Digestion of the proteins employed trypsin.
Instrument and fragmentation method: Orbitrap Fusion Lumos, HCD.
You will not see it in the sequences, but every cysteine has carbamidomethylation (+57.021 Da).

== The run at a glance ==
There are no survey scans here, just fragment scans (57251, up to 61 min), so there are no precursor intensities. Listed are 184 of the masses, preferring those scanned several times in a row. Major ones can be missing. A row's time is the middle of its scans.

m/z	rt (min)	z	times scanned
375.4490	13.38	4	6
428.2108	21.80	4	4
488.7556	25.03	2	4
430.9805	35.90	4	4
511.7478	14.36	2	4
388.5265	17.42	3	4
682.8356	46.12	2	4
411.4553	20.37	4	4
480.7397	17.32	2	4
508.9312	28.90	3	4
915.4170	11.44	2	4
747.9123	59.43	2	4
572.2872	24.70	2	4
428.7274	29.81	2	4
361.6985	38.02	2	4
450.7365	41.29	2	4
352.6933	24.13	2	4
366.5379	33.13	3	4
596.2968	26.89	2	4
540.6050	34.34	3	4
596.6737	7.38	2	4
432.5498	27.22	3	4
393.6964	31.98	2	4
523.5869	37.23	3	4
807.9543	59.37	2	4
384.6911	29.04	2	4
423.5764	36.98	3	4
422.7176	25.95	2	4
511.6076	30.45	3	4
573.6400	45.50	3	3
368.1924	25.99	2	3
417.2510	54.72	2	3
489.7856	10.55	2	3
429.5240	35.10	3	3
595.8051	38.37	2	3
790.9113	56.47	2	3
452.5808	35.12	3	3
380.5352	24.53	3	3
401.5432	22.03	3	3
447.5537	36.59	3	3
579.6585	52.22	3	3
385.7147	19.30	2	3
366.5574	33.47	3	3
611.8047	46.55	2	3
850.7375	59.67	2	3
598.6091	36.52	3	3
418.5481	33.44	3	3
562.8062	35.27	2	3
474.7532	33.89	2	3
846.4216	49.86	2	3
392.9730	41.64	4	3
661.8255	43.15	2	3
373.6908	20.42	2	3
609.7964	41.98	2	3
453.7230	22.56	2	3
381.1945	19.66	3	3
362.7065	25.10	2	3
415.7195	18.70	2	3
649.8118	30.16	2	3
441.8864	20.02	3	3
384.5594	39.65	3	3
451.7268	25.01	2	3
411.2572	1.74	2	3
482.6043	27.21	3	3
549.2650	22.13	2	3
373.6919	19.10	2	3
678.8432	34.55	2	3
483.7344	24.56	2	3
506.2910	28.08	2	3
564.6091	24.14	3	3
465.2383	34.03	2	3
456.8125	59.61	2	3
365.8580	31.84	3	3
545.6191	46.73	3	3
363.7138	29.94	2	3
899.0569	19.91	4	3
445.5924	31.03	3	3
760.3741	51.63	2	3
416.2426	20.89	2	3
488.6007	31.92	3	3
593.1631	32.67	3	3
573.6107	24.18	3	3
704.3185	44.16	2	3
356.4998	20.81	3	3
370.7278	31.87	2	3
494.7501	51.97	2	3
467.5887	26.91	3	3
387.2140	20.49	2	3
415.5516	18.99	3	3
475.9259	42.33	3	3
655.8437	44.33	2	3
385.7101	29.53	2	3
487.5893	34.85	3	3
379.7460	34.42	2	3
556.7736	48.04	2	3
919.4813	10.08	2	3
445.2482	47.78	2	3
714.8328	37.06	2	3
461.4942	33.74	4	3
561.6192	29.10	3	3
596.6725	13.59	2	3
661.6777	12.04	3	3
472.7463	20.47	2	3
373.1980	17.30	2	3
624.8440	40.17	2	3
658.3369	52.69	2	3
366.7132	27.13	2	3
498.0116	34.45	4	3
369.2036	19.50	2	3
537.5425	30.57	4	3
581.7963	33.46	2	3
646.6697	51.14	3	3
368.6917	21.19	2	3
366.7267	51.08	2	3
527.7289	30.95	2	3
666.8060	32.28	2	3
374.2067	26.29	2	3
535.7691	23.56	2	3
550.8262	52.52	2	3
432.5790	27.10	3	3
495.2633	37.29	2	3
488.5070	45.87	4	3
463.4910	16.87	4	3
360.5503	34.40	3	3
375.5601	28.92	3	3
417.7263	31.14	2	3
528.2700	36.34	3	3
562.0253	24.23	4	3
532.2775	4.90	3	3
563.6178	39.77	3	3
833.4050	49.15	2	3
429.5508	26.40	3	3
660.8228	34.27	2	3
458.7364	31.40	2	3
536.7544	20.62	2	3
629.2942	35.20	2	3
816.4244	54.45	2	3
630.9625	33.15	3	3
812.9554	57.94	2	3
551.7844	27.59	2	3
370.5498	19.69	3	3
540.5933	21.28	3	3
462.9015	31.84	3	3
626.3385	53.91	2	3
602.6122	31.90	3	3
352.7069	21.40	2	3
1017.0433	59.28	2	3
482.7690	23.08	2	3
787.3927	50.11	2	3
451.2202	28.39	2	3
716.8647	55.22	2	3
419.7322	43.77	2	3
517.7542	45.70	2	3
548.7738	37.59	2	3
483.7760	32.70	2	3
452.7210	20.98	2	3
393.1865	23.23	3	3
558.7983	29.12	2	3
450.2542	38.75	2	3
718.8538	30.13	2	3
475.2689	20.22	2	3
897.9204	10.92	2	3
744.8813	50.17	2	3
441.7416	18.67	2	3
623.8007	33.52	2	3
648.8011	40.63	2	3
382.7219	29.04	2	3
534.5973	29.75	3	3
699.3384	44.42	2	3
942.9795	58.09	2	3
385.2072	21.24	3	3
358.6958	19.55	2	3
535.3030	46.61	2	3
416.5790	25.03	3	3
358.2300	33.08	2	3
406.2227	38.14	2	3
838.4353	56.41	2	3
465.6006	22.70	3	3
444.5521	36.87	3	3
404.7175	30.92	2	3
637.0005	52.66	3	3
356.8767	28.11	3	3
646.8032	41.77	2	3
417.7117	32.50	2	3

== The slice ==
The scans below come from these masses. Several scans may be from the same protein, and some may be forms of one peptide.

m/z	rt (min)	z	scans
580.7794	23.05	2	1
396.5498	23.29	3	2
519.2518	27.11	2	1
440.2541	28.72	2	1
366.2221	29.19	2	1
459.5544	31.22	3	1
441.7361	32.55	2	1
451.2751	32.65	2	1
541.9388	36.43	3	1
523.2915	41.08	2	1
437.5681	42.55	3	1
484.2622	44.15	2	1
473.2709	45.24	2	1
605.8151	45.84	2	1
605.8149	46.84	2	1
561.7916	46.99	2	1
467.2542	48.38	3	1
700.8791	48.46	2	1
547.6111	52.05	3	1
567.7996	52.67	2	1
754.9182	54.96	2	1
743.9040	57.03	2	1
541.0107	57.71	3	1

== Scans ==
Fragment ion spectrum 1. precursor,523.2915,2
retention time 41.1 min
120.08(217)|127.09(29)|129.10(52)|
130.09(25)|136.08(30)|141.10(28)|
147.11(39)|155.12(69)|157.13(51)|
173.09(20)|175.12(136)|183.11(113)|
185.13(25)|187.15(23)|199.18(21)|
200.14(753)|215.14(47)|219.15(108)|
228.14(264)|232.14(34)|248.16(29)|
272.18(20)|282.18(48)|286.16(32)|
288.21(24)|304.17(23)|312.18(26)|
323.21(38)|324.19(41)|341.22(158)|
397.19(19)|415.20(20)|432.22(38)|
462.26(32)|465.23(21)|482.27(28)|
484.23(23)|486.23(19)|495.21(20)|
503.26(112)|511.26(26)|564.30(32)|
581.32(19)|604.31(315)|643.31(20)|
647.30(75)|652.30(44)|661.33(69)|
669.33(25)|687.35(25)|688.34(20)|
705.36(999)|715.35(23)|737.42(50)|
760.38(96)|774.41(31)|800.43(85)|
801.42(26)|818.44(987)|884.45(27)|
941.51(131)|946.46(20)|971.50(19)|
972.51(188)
Interpretation: NLLTTAQER, 99%
Fragment matches:
705.36,y_6
818.44,y_7
200.14,a_2
604.31,y_5
228.14,b_2
341.22,b_3
175.12,y_1
503.26,y_4
800.43,y_7-H2O
215.14,int(LT)
324.19,b_3-NH3
323.21,b_3-H2O
432.22,y_3
286.16,y_2-H2O
801.42,y_7-NH3
687.35,y_6-H2O
304.17,y_2
187.15,int(LT-CO)
173.09,int(TA)
415.20,y_3-NH3
688.34,y_6-NH3
486.23,y_4-NH3

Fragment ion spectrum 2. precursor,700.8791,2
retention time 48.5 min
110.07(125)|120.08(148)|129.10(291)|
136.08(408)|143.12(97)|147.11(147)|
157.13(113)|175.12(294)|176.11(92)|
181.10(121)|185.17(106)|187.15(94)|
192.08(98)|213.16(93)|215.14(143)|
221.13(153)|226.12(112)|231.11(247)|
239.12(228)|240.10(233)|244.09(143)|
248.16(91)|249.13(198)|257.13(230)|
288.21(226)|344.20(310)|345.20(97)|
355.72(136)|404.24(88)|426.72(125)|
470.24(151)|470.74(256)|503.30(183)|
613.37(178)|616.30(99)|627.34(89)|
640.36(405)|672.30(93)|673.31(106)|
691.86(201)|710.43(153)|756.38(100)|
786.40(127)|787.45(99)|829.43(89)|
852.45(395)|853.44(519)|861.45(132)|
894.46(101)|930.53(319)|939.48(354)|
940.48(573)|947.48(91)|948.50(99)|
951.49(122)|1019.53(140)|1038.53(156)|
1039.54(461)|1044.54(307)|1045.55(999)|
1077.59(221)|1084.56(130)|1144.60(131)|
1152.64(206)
Interpretation: FTIVSPDHGGTIR picked at isotope +1, 99%
Fragment matches:
940.48,y_9 M+1
853.44,y_8 M+1
1039.54,y_10 M+1
640.36,y_6
852.45,y_8
939.48,y_9
344.20,b_3-H2O
175.12,y_1
470.74,y_9^2+ M+1
231.11,b_2-H2O
288.21,y_2
691.86,precursor-NH3^2+
249.13,b_2
503.30,y_5
1038.53,y_10
221.13,a_2
470.24,y_9^2+
120.08,imm F
426.72,y_8^2+
110.07,imm H
627.34,b_6-H2O

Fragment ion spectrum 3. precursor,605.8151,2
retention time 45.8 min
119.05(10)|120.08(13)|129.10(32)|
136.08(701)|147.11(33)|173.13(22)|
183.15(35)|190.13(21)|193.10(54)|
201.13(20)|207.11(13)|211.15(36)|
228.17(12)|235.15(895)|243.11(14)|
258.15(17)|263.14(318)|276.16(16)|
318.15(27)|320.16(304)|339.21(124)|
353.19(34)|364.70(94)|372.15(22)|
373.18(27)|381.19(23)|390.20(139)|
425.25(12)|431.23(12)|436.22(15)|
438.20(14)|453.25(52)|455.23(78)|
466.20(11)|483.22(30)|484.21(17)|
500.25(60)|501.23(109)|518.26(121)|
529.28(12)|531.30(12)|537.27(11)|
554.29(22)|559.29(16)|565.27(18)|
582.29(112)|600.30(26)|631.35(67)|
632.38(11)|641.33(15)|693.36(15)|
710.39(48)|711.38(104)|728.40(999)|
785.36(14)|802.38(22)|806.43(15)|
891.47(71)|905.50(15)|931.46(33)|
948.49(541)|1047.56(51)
Interpretation: YVGYPLQNQ[+0.9840]K, 98%
Fragment matches:
728.40,y_6
235.15,a_2
136.08,imm Y
948.49,y_8
263.14,b_2
320.16,b_3
390.20,y_3
339.21,int(PLQ)
518.26,y_4
582.29,int(PLQNQ[+0.9840])
501.23,y_4-NH3
711.38,y_6-NH3
364.70,y_6^2+
455.23,a_4
891.47,y_7
631.35,y_5
500.25,y_4-H2O
453.25,int(PLQN)
1047.56,y_9
211.15,int(PL)
183.15,int(PL-CO)
147.11,y_1
931.46,y_8-NH3
129.10,y_1-H2O
483.22,b_4
373.18,y_3-NH3
318.15,int(GYP)
372.15,int(QNQ[+0.9840])
258.15,y_2-H2O
276.16,y_2
693.36,b_6
243.11,int(QN)
431.23,int(GYPL)

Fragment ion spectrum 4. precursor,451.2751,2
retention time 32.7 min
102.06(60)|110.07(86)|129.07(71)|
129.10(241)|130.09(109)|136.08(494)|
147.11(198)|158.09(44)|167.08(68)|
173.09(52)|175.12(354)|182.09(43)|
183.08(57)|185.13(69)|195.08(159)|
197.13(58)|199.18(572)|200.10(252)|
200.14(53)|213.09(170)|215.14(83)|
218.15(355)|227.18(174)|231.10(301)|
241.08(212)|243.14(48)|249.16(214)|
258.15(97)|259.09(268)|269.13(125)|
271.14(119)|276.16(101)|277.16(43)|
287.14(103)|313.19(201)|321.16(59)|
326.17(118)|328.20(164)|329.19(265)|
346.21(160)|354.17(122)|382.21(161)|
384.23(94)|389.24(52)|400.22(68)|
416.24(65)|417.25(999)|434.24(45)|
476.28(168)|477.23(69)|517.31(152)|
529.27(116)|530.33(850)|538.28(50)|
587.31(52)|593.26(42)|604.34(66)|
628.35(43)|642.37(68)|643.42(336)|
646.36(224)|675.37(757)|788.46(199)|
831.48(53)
Interpretation: IIAQSIEK, 99%
Fragment matches:
675.37,y_6
199.18,a_2
329.19,y_6-H2O^2+
129.10,y_1-H2O
313.19,int(IAQ)
788.46,y_7
147.11,y_1
227.18,b_2
476.28,y_4
269.13,int(AQS-H2O)
130.09,y_1-NH3
287.14,int(AQS)
276.16,y_2
258.15,y_2-H2O
400.22,int(IAQS)
604.34,y_5
102.06,imm E
389.24,y_3
587.31,y_5-NH3

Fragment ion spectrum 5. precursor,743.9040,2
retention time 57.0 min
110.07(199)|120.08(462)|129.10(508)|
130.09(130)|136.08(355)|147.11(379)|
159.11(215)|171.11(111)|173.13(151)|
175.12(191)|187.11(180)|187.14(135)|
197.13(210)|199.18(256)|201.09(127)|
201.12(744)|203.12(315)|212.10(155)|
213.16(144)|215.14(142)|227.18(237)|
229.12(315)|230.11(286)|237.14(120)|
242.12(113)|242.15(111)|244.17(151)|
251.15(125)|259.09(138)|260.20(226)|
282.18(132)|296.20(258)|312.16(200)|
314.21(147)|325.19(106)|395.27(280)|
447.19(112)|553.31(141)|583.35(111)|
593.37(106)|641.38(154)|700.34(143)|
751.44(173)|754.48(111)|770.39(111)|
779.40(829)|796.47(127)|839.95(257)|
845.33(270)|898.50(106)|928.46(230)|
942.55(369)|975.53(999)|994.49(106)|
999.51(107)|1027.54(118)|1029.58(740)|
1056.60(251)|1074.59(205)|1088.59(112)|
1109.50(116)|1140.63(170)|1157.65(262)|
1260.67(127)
Interpretation: DLTQSSTLMHLLK, 99%
Fragment matches:
201.12,a_2
1029.58,y_9
129.10,y_1-H2O
147.11,y_1
942.55,y_8
229.12,b_2
1157.65,y_10
260.20,y_2
312.16,b_3-H2O
110.07,imm H
1140.63,y_10-NH3
641.38,y_5
130.09,y_1-NH3
754.48,y_6

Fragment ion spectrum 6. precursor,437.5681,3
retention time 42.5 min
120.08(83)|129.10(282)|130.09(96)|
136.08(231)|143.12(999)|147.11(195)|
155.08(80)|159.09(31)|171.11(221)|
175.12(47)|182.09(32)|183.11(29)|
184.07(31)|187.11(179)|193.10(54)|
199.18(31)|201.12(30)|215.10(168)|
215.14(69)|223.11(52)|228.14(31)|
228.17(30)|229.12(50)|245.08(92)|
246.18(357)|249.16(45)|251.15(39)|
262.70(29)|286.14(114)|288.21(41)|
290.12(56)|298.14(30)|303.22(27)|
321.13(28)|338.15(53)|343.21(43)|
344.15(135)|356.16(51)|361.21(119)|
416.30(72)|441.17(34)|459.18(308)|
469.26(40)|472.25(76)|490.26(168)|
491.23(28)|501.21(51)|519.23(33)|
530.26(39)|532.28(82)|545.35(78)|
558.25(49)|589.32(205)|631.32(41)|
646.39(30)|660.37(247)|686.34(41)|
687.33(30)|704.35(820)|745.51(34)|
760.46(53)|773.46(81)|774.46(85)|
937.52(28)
Interpretation: QASSYIDEIRK picked at isotope +1, 99%
Fragment matches:
129.10,y_1-H2O
660.37,y_5
136.08,imm Y
147.11,y_1
130.09,y_1-NH3
774.46,y_6 M+1
773.46,y_6
545.35,y_4
416.30,y_3
356.16,b_4-H2O
519.23,b_5-H2O
182.09,b_2-H2O
303.22,y_2

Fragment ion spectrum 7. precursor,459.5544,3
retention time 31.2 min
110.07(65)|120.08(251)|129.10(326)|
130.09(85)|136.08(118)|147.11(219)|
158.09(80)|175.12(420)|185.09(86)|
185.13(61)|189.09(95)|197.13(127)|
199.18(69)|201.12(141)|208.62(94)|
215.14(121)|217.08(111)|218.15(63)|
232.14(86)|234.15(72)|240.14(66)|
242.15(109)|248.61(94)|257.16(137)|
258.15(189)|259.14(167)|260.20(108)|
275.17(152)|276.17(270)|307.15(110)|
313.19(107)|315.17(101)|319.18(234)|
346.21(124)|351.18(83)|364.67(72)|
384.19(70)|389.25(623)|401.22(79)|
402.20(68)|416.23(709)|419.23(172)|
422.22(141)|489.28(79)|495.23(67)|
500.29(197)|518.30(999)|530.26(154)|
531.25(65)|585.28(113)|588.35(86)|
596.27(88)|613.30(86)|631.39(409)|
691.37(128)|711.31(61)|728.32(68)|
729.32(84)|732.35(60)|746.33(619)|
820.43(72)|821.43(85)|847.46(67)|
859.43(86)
Interpretation: VNHAYFNDPSGR, 99%
Fragment matches:
416.23,y_4
175.12,y_1
120.08,imm F
319.18,y_3
422.22,b_4
136.08,imm Y
585.28,b_5
208.62,y_4^2+
232.14,y_2
351.18,b_3
158.09,y_1-NH3
110.07,imm H
732.35,b_6
Likely interfering peptide: KGESQTDIEITR, charge 3, m/z 459.58; its peaks: y_2 276.17, b_3 315.17, y_3 389.25, b_4 402.20, y_4 518.30, b_5 530.26, y_7 847.46, b_8 859.43

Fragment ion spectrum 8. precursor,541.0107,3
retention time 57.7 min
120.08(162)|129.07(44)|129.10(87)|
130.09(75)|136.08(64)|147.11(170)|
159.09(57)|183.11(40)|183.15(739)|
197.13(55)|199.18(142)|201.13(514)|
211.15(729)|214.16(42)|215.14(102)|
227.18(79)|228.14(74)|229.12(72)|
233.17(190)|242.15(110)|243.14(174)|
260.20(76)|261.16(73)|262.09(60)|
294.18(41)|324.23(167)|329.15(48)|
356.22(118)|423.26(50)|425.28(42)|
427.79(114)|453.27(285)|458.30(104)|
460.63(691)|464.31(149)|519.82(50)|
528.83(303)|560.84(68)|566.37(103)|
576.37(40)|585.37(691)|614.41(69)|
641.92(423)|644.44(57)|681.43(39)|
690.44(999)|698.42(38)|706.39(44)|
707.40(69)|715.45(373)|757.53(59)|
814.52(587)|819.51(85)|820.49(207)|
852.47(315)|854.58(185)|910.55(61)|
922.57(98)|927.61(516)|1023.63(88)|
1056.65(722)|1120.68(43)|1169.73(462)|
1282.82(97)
Interpretation: AGIPLIEIVTRPTIK, 99%
Fragment matches:
690.44,y_12^2+
183.15,int(IP-CO)
211.15,int(IP)
1056.65,y_9
460.63,y_12^3+
585.37,y_10^2+
814.52,y_7
927.61,y_8
201.13,int(VT)
1169.73,y_10
641.92,y_11^2+
715.45,y_6
528.83,y_9^2+
453.27,int(PLIE)
243.14,int(IE)
147.11,y_1
324.23,int(IPL)
464.31,y_8^2+
199.18,int(LI-CO)
356.22,int(LIE)
242.15,b_3
458.30,y_4
215.14,int(TI)
1282.82,y_11
129.10,y_1-H2O
227.18,int(LI)
260.20,y_2
130.09,y_1-NH3
614.41,y_5
197.13,int(TI-H2O)
519.82,y_9-H2O^2+
129.07,b_2
214.16,a_3
576.37,y_10-H2O^2+
183.11,int(VT-H2O)
681.43,y_12-H2O^2+
698.42,y_6-NH3

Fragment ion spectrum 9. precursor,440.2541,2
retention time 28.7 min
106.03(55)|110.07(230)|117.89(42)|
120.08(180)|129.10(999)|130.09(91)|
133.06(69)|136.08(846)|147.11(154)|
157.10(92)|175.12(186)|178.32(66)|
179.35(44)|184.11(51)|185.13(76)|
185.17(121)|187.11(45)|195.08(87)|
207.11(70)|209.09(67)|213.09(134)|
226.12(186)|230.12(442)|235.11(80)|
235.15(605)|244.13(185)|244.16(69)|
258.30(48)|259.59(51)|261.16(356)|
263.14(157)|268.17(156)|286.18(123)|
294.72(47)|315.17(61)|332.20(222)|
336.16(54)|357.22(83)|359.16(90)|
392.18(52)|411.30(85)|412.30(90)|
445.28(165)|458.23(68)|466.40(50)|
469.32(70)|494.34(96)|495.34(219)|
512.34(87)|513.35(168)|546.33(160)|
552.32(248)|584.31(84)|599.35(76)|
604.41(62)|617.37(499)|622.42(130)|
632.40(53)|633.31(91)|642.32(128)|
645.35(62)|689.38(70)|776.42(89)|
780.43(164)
Interpretation: VYATLANK, 99%
Fragment matches:
129.10,y_1-H2O
136.08,imm Y
235.15,a_2
617.37,y_6
261.16,y_2
332.20,y_3
244.13,y_2-NH3
445.28,y_4
780.43,y_7
546.33,y_5
263.14,b_2
268.17,int(ATL-H2O)
147.11,y_1
286.18,int(ATL)
130.09,y_1-NH3
357.22,int(ATLA)
599.35,y_6-H2O
315.17,y_3-NH3
336.16,int(YAT)

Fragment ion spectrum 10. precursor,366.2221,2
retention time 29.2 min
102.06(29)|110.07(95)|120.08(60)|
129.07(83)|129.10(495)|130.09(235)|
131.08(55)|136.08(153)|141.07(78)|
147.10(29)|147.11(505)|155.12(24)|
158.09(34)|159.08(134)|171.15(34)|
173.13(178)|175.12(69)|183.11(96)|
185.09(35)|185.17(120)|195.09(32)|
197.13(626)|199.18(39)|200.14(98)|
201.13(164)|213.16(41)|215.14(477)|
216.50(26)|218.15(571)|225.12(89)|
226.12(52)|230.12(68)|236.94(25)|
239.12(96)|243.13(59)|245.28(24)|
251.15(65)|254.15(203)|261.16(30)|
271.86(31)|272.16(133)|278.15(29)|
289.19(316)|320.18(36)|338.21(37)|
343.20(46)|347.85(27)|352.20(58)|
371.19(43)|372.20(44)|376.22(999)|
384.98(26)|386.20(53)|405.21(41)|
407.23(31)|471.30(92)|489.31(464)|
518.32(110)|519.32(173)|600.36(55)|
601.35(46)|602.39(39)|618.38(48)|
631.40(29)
Interpretation: ELLSAAK, 99%
Fragment matches:
376.22,y_4
218.15,y_2
147.11,y_1
129.10,y_1-H2O
215.14,a_2
489.31,y_5
289.19,y_3
130.09,y_1-NH3
201.13,y_2-NH3
159.08,int(SA)
272.16,y_3-NH3
200.14,y_2-H2O
471.30,y_5-H2O
225.12,b_2-H2O
141.07,int(SA-H2O)
230.12,int(SAA)
243.13,b_2
131.08,int(SA-CO)
343.20,int(LSAA)
602.39,y_6
338.21,b_3-H2O
102.06,a_1

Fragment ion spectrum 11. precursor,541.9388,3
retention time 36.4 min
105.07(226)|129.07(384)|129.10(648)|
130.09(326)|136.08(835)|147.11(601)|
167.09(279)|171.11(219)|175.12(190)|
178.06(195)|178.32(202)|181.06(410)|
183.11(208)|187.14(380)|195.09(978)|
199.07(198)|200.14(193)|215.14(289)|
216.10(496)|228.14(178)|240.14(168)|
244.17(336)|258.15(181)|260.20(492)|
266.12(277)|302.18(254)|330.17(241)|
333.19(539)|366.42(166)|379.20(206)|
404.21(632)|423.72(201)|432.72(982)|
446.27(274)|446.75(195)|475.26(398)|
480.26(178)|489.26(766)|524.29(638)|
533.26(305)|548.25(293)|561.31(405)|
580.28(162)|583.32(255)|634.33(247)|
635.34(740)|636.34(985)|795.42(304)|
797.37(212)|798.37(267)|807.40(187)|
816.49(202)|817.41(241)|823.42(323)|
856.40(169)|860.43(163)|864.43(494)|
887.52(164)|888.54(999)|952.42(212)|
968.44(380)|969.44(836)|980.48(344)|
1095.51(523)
Interpretation: SQVTIDYSDQKN[+0.9840]PK, 50%; alternatively SQVTIDYSDQ[+0.9840]KNPK, 40%; alternatively anything else, 10%
Positional isomers that this scan does not fully resolve.
Fragment matches, taking the likeliest candidate:
136.08,imm Y
129.10,y_1-H2O
147.11,y_1
1095.51,y_9
216.10,b_2
980.48,y_8
244.17,y_2
130.09,y_1-NH3
548.25,y_9^2+
817.41,y_7
199.07,b_2-NH3
807.40,b_7

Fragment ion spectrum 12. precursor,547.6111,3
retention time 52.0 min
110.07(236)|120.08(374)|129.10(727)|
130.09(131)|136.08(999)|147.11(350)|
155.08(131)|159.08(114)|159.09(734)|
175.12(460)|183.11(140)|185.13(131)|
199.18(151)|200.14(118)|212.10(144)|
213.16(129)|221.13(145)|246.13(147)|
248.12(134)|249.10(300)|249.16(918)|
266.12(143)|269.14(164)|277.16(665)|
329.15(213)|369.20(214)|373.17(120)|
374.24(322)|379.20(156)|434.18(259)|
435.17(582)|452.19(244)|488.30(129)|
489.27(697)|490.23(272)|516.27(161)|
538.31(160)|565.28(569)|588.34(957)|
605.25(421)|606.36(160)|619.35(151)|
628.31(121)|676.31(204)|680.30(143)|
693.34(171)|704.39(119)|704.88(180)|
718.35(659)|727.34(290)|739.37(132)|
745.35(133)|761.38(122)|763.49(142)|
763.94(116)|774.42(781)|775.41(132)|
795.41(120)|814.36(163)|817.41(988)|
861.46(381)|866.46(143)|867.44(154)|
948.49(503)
Interpretation: QHGELQSSWVDNLK, 99%
Fragment matches:
588.34,y_5
774.42,y_6
159.09,imm W
129.10,y_1-H2O
489.27,y_4
435.17,b_4-NH3
565.28,b_5
948.49,y_8
861.46,y_7
147.11,y_1
374.24,y_3
249.10,b_2-NH3
434.18,b_4-H2O
452.19,b_4
110.07,imm H
329.15,int(VDN)
676.31,b_6-NH3
693.34,b_6
379.20,y_6-NH3^2+
266.12,b_2
248.12,b_2-H2O
130.09,y_1-NH3

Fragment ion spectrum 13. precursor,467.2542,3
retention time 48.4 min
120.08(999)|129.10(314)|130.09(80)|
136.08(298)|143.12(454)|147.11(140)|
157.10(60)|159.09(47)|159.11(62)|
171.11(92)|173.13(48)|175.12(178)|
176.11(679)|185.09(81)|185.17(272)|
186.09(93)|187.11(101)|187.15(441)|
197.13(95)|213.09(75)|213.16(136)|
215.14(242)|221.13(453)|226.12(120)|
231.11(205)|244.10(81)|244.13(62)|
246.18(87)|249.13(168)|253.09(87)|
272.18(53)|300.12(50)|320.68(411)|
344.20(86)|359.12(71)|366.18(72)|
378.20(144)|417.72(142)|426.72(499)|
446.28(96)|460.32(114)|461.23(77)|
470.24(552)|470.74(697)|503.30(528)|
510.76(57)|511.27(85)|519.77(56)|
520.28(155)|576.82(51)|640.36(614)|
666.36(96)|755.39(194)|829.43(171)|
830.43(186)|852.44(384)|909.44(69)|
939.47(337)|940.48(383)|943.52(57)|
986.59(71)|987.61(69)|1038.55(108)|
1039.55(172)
Interpretation: FTIVSPDHGGTIR, 99%
Fragment matches:
120.08,imm F
640.36,y_6
470.24,y_9^2+
503.30,y_5
426.72,y_8^2+
221.13,a_2
187.15,int(TI-CO)
320.68,y_6^2+
852.44,y_8
940.48,y_9 M+1
939.47,y_9
185.17,int(IV-CO)
215.14,int(TI)
231.11,b_2-H2O
755.39,y_7
175.12,y_1
249.13,b_2
378.20,y_7^2+
417.72,y_8-H2O^2+
213.16,int(IV)
1038.55,y_10
187.11,int(VS)
446.28,y_4
197.13,int(TI-H2O)
253.09,int(DH)
344.20,b_3-H2O
185.09,int(SP)
461.23,y_9-H2O^2+
213.09,int(PD)
159.11,int(VS-CO)
157.10,int(SP-CO)
519.77,y_10^2+
300.12,int(SPD)

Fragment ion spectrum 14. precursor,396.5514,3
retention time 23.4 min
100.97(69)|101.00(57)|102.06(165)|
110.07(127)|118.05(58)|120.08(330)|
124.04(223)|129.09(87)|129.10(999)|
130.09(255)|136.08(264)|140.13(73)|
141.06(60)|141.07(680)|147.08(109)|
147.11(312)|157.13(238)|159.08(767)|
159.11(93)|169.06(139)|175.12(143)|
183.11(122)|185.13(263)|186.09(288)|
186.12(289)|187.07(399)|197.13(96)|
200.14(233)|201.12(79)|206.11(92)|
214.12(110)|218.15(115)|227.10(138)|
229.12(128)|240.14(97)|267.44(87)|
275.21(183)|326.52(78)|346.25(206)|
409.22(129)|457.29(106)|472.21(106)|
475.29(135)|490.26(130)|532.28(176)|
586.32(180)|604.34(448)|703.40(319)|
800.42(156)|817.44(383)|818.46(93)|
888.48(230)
Interpretation: GELANVEEAKK, 99%
Fragment matches:
129.10,y_1-H2O
159.08,a_2
604.34,y_5
187.07,b_2
817.44,y_7
703.40,y_6
147.11,y_1
130.09,y_1-NH3
888.48,y_8
346.25,y_3
275.21,y_2
586.32,y_5-H2O
102.06,imm E
800.42,y_7-NH3
169.06,b_2-H2O
475.29,y_4
409.22,y_7^2+
472.21,int(NVEE)
457.29,y_4-H2O

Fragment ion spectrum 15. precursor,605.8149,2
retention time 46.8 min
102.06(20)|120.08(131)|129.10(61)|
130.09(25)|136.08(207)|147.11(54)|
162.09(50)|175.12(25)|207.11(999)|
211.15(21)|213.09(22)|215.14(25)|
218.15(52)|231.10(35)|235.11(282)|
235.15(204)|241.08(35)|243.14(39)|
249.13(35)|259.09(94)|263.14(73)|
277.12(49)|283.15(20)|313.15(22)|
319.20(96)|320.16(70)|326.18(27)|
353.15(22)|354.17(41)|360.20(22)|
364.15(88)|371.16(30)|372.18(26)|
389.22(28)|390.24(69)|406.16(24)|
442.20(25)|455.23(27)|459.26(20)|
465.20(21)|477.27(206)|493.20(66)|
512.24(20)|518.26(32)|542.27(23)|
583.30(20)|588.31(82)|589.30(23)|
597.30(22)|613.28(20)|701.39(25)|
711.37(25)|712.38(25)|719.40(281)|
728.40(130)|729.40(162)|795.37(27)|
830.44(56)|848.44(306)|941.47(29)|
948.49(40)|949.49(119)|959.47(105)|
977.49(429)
Same precursor as scan 3. A modification may sit on another residue here, which would move the fragments between the two sites. Recurring here: that scan's b_2, b_3, y_1, y_4, y_6 and y_8.
Interpretation: YVGYPLQ[+0.9840]NQK, 80%; alternatively anything else, 20%
Fragment matches:
136.08,imm Y
235.15,a_2
728.40,y_6
263.14,b_2
320.16,b_3
129.10,y_1-H2O
147.11,y_1
948.49,y_8
518.26,y_4
389.22,y_3
130.09,y_1-NH3
711.37,y_6-NH3
597.30,precursor-NH3^2+

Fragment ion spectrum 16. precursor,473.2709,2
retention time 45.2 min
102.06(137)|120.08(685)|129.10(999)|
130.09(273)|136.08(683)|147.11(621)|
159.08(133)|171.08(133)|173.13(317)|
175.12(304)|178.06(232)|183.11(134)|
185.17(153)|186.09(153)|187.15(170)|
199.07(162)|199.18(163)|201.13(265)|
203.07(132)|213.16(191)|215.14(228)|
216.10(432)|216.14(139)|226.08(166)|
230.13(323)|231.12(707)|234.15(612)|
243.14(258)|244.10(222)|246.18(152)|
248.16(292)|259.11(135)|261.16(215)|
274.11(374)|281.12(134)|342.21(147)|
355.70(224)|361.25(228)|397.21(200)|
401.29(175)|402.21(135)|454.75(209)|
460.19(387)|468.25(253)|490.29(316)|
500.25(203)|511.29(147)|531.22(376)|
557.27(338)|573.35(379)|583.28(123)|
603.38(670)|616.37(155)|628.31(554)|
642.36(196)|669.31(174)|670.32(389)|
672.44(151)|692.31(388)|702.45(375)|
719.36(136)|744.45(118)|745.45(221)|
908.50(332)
Interpretation: NEVLEITK, 99%
Fragment matches:
129.10,y_1-H2O
603.38,y_5
147.11,y_1
216.10,a_2
702.45,y_6
490.29,y_4
248.16,y_2
130.09,y_1-NH3
361.25,y_3
244.10,b_2
226.08,b_2-H2O
102.06,imm E

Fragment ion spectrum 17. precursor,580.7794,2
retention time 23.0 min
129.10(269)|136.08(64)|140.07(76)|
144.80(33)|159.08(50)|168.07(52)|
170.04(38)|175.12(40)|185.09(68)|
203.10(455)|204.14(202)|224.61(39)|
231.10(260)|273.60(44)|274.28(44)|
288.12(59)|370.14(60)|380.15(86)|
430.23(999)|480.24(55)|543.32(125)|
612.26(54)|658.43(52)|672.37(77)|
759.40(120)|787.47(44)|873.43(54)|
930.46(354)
Interpretation: TEGNSEIPEGK, 99%
Fragment matches:
430.23,y_4
203.10,a_2
930.46,y_9
129.10,y_1-H2O
231.10,b_2
204.14,y_2
543.32,y_5
759.40,y_7
288.12,b_3
873.43,y_8

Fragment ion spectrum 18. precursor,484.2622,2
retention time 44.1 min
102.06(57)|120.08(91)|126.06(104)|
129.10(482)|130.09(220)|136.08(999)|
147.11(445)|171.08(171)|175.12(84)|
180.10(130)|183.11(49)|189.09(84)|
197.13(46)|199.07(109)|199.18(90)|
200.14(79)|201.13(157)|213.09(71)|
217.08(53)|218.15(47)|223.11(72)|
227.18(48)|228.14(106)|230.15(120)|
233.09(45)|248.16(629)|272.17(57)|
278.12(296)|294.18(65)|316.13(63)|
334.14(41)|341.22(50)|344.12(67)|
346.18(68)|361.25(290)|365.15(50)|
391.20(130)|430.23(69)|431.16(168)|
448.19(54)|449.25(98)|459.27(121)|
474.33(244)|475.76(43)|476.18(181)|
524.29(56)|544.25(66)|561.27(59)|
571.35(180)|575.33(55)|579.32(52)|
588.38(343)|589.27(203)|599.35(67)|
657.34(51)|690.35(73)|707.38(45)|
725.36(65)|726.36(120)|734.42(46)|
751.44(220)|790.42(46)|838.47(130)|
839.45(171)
Interpretation: ESYNLITK, 99%
Fragment matches:
136.08,imm Y
248.16,y_2
129.10,y_1-H2O
147.11,y_1
588.38,y_5
278.12,int(YN)
361.25,y_3
474.33,y_4
751.44,y_6
130.09,y_1-NH3
589.27,b_5-H2O
476.18,b_4-H2O
571.35,y_5-NH3
391.20,int(YNL)
838.47,y_7
230.15,y_2-H2O
199.07,b_2-H2O
228.14,int(NL)
199.18,int(LI-CO)
189.09,a_2
200.14,int(NL-CO)
102.06,a_1
217.08,b_2
341.22,int(NLI)
365.15,int(SYN)
227.18,int(LI)
734.42,y_6-NH3

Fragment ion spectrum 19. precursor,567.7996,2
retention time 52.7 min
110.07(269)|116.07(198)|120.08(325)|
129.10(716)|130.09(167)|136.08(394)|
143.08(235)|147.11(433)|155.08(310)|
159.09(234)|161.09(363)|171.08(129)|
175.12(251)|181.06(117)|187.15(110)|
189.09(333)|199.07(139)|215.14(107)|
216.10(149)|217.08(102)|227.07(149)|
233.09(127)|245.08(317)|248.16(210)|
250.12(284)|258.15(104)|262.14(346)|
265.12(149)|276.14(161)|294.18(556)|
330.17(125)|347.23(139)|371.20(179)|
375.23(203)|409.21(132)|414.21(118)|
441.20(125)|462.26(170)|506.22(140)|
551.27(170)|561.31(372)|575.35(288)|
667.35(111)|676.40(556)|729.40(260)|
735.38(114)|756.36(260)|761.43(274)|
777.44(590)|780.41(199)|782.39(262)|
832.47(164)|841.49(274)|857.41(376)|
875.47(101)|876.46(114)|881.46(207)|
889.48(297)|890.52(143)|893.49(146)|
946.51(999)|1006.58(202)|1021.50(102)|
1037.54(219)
Interpretation: STGGASLWIDK, 99%
Fragment matches:
946.51,y_9
129.10,y_1-H2O
147.11,y_1
561.31,y_4
161.09,a_2
262.14,y_2
189.09,b_2
889.48,y_8
761.43,y_6
159.09,imm W
375.23,y_3
130.09,y_1-NH3
832.47,y_7
216.10,int(TGG)
171.08,b_2-H2O

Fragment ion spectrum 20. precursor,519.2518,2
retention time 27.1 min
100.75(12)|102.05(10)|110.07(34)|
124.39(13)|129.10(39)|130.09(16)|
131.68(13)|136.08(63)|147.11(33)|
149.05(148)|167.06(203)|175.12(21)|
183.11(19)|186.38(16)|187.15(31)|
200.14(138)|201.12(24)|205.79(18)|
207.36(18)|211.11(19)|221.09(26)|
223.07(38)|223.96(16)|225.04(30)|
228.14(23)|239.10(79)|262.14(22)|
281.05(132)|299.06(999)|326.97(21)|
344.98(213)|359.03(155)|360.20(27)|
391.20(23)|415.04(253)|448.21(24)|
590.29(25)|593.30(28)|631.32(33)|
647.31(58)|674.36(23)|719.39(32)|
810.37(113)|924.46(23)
Interpretation: NLYGAAGEDK, 99%
Fragment matches:
200.14,a_2
810.37,y_8
136.08,imm Y
647.31,b_7
129.10,y_1-H2O
147.11,y_1
590.29,b_6
448.21,y_4
228.14,b_2
391.20,b_3
262.14,y_2
211.11,b_2-NH3
130.09,y_1-NH3

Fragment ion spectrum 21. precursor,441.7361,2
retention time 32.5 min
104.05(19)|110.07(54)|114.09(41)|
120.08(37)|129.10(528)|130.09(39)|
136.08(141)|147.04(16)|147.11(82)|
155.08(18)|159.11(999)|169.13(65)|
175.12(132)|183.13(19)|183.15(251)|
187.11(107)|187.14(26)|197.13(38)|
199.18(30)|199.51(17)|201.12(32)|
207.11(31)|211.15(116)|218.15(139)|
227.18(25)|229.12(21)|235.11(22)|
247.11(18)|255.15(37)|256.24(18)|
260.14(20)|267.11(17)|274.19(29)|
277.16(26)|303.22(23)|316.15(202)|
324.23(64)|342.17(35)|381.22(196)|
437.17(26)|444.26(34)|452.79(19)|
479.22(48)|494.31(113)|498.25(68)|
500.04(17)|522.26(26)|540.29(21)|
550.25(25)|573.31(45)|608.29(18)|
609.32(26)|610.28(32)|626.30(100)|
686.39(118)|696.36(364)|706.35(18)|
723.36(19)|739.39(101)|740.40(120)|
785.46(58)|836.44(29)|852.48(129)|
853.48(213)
Interpretation: SVSDIYAK, 99%
Fragment matches:
159.11,a_2
129.10,y_1-H2O
696.36,y_6
316.15,int(SDI)
381.22,y_3
136.08,imm Y
218.15,y_2
494.31,y_4
187.11,b_2
147.11,y_1
479.22,int(SDIY)
130.09,y_1-NH3
201.12,y_2-NH3
277.16,int(IY)
609.32,y_5
229.12,int(DI)

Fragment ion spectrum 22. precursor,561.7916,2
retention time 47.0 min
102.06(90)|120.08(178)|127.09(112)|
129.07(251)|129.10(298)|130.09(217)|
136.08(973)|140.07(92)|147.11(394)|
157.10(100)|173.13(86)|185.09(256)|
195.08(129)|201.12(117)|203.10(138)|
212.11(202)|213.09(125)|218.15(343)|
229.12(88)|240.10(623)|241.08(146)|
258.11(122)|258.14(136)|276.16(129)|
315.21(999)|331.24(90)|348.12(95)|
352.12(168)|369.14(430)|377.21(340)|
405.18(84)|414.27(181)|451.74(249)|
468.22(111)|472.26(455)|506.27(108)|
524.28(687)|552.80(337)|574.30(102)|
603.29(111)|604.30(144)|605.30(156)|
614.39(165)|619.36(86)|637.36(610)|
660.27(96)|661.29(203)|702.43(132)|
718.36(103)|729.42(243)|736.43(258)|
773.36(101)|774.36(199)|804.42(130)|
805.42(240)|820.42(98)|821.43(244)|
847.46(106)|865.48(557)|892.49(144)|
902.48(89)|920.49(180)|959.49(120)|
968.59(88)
Interpretation: EQEVIFTEK, 99%
Fragment matches:
524.28,y_4
240.10,b_2-H2O
637.36,y_5
865.48,y_7
369.14,b_3-H2O
147.11,y_1
377.21,y_3
129.10,y_1-H2O
736.43,y_6
130.09,y_1-NH3
120.08,imm F
241.08,b_2-NH3
276.16,y_2
258.11,b_2
506.27,y_4-H2O
847.46,y_7-H2O
102.06,a_1

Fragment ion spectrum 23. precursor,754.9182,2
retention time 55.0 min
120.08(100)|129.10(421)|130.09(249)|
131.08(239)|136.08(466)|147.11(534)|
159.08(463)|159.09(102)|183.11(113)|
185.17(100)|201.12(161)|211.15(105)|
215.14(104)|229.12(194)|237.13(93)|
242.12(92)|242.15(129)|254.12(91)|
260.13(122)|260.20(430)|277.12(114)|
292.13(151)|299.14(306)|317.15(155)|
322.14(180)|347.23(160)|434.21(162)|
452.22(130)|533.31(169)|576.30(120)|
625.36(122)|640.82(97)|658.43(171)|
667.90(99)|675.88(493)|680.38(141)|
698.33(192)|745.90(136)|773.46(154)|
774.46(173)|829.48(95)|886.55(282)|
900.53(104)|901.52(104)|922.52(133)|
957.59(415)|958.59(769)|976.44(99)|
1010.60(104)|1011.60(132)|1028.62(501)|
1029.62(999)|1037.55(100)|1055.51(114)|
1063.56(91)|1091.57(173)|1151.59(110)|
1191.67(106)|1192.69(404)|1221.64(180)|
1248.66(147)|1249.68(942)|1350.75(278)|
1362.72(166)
Interpretation: SATGYAAIDRLELK picked at isotope +1, 99%
Fragment matches:
1029.62,y_9 M+1
958.59,y_8 M+1
147.11,y_1
1028.62,y_9
136.08,imm Y
159.08,b_2
260.20,y_2
129.10,y_1-H2O
957.59,y_8
1192.69,y_10 M+1
299.14,b_4-H2O
886.55,y_7
130.09,y_1-NH3
131.08,a_2
322.14,int(TGY)
774.46,y_6 M+1
658.43,y_5
317.15,b_4
773.46,y_6
292.13,int(GYA)
745.90,precursor-NH3^2+
1011.60,y_9-NH3
260.13,b_3
1191.67,y_10
1010.60,y_9-H2O
242.12,b_3-H2O

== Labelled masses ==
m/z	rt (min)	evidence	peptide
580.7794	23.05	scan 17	TEGNSEIPEGK
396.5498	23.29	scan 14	GELANVEEAKK
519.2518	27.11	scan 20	NLYGAAGEDK
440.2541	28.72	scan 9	VYATLANK
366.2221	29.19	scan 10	ELLSAAK
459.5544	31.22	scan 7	VNHAYFNDPSGR
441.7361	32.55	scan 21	SVSDIYAK
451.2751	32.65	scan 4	IIAQSIEK
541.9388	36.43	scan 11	SQVTIDYSDQKN[+0.9840]PK (site uncertain)
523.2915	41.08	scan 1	NLLTTAQER
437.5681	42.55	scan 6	QASSYIDEIRK picked at isotope +1
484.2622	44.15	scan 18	ESYNLITK
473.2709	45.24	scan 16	NEVLEITK
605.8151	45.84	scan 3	YVGYPLQNQ[+0.9840]K
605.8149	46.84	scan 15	YVGYPLQ[+0.9840]NQK (uncertain)
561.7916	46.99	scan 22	EQEVIFTEK
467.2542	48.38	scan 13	FTIVSPDHGGTIR
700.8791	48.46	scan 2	FTIVSPDHGGTIR picked at isotope +1
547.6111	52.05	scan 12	QHGELQSSWVDNLK
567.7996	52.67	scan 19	STGGASLWIDK
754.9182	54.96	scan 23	SATGYAAIDRLELK picked at isotope +1
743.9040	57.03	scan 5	DLTQSSTLMHLLK
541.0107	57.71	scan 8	AGIPLIEIVTRPTIK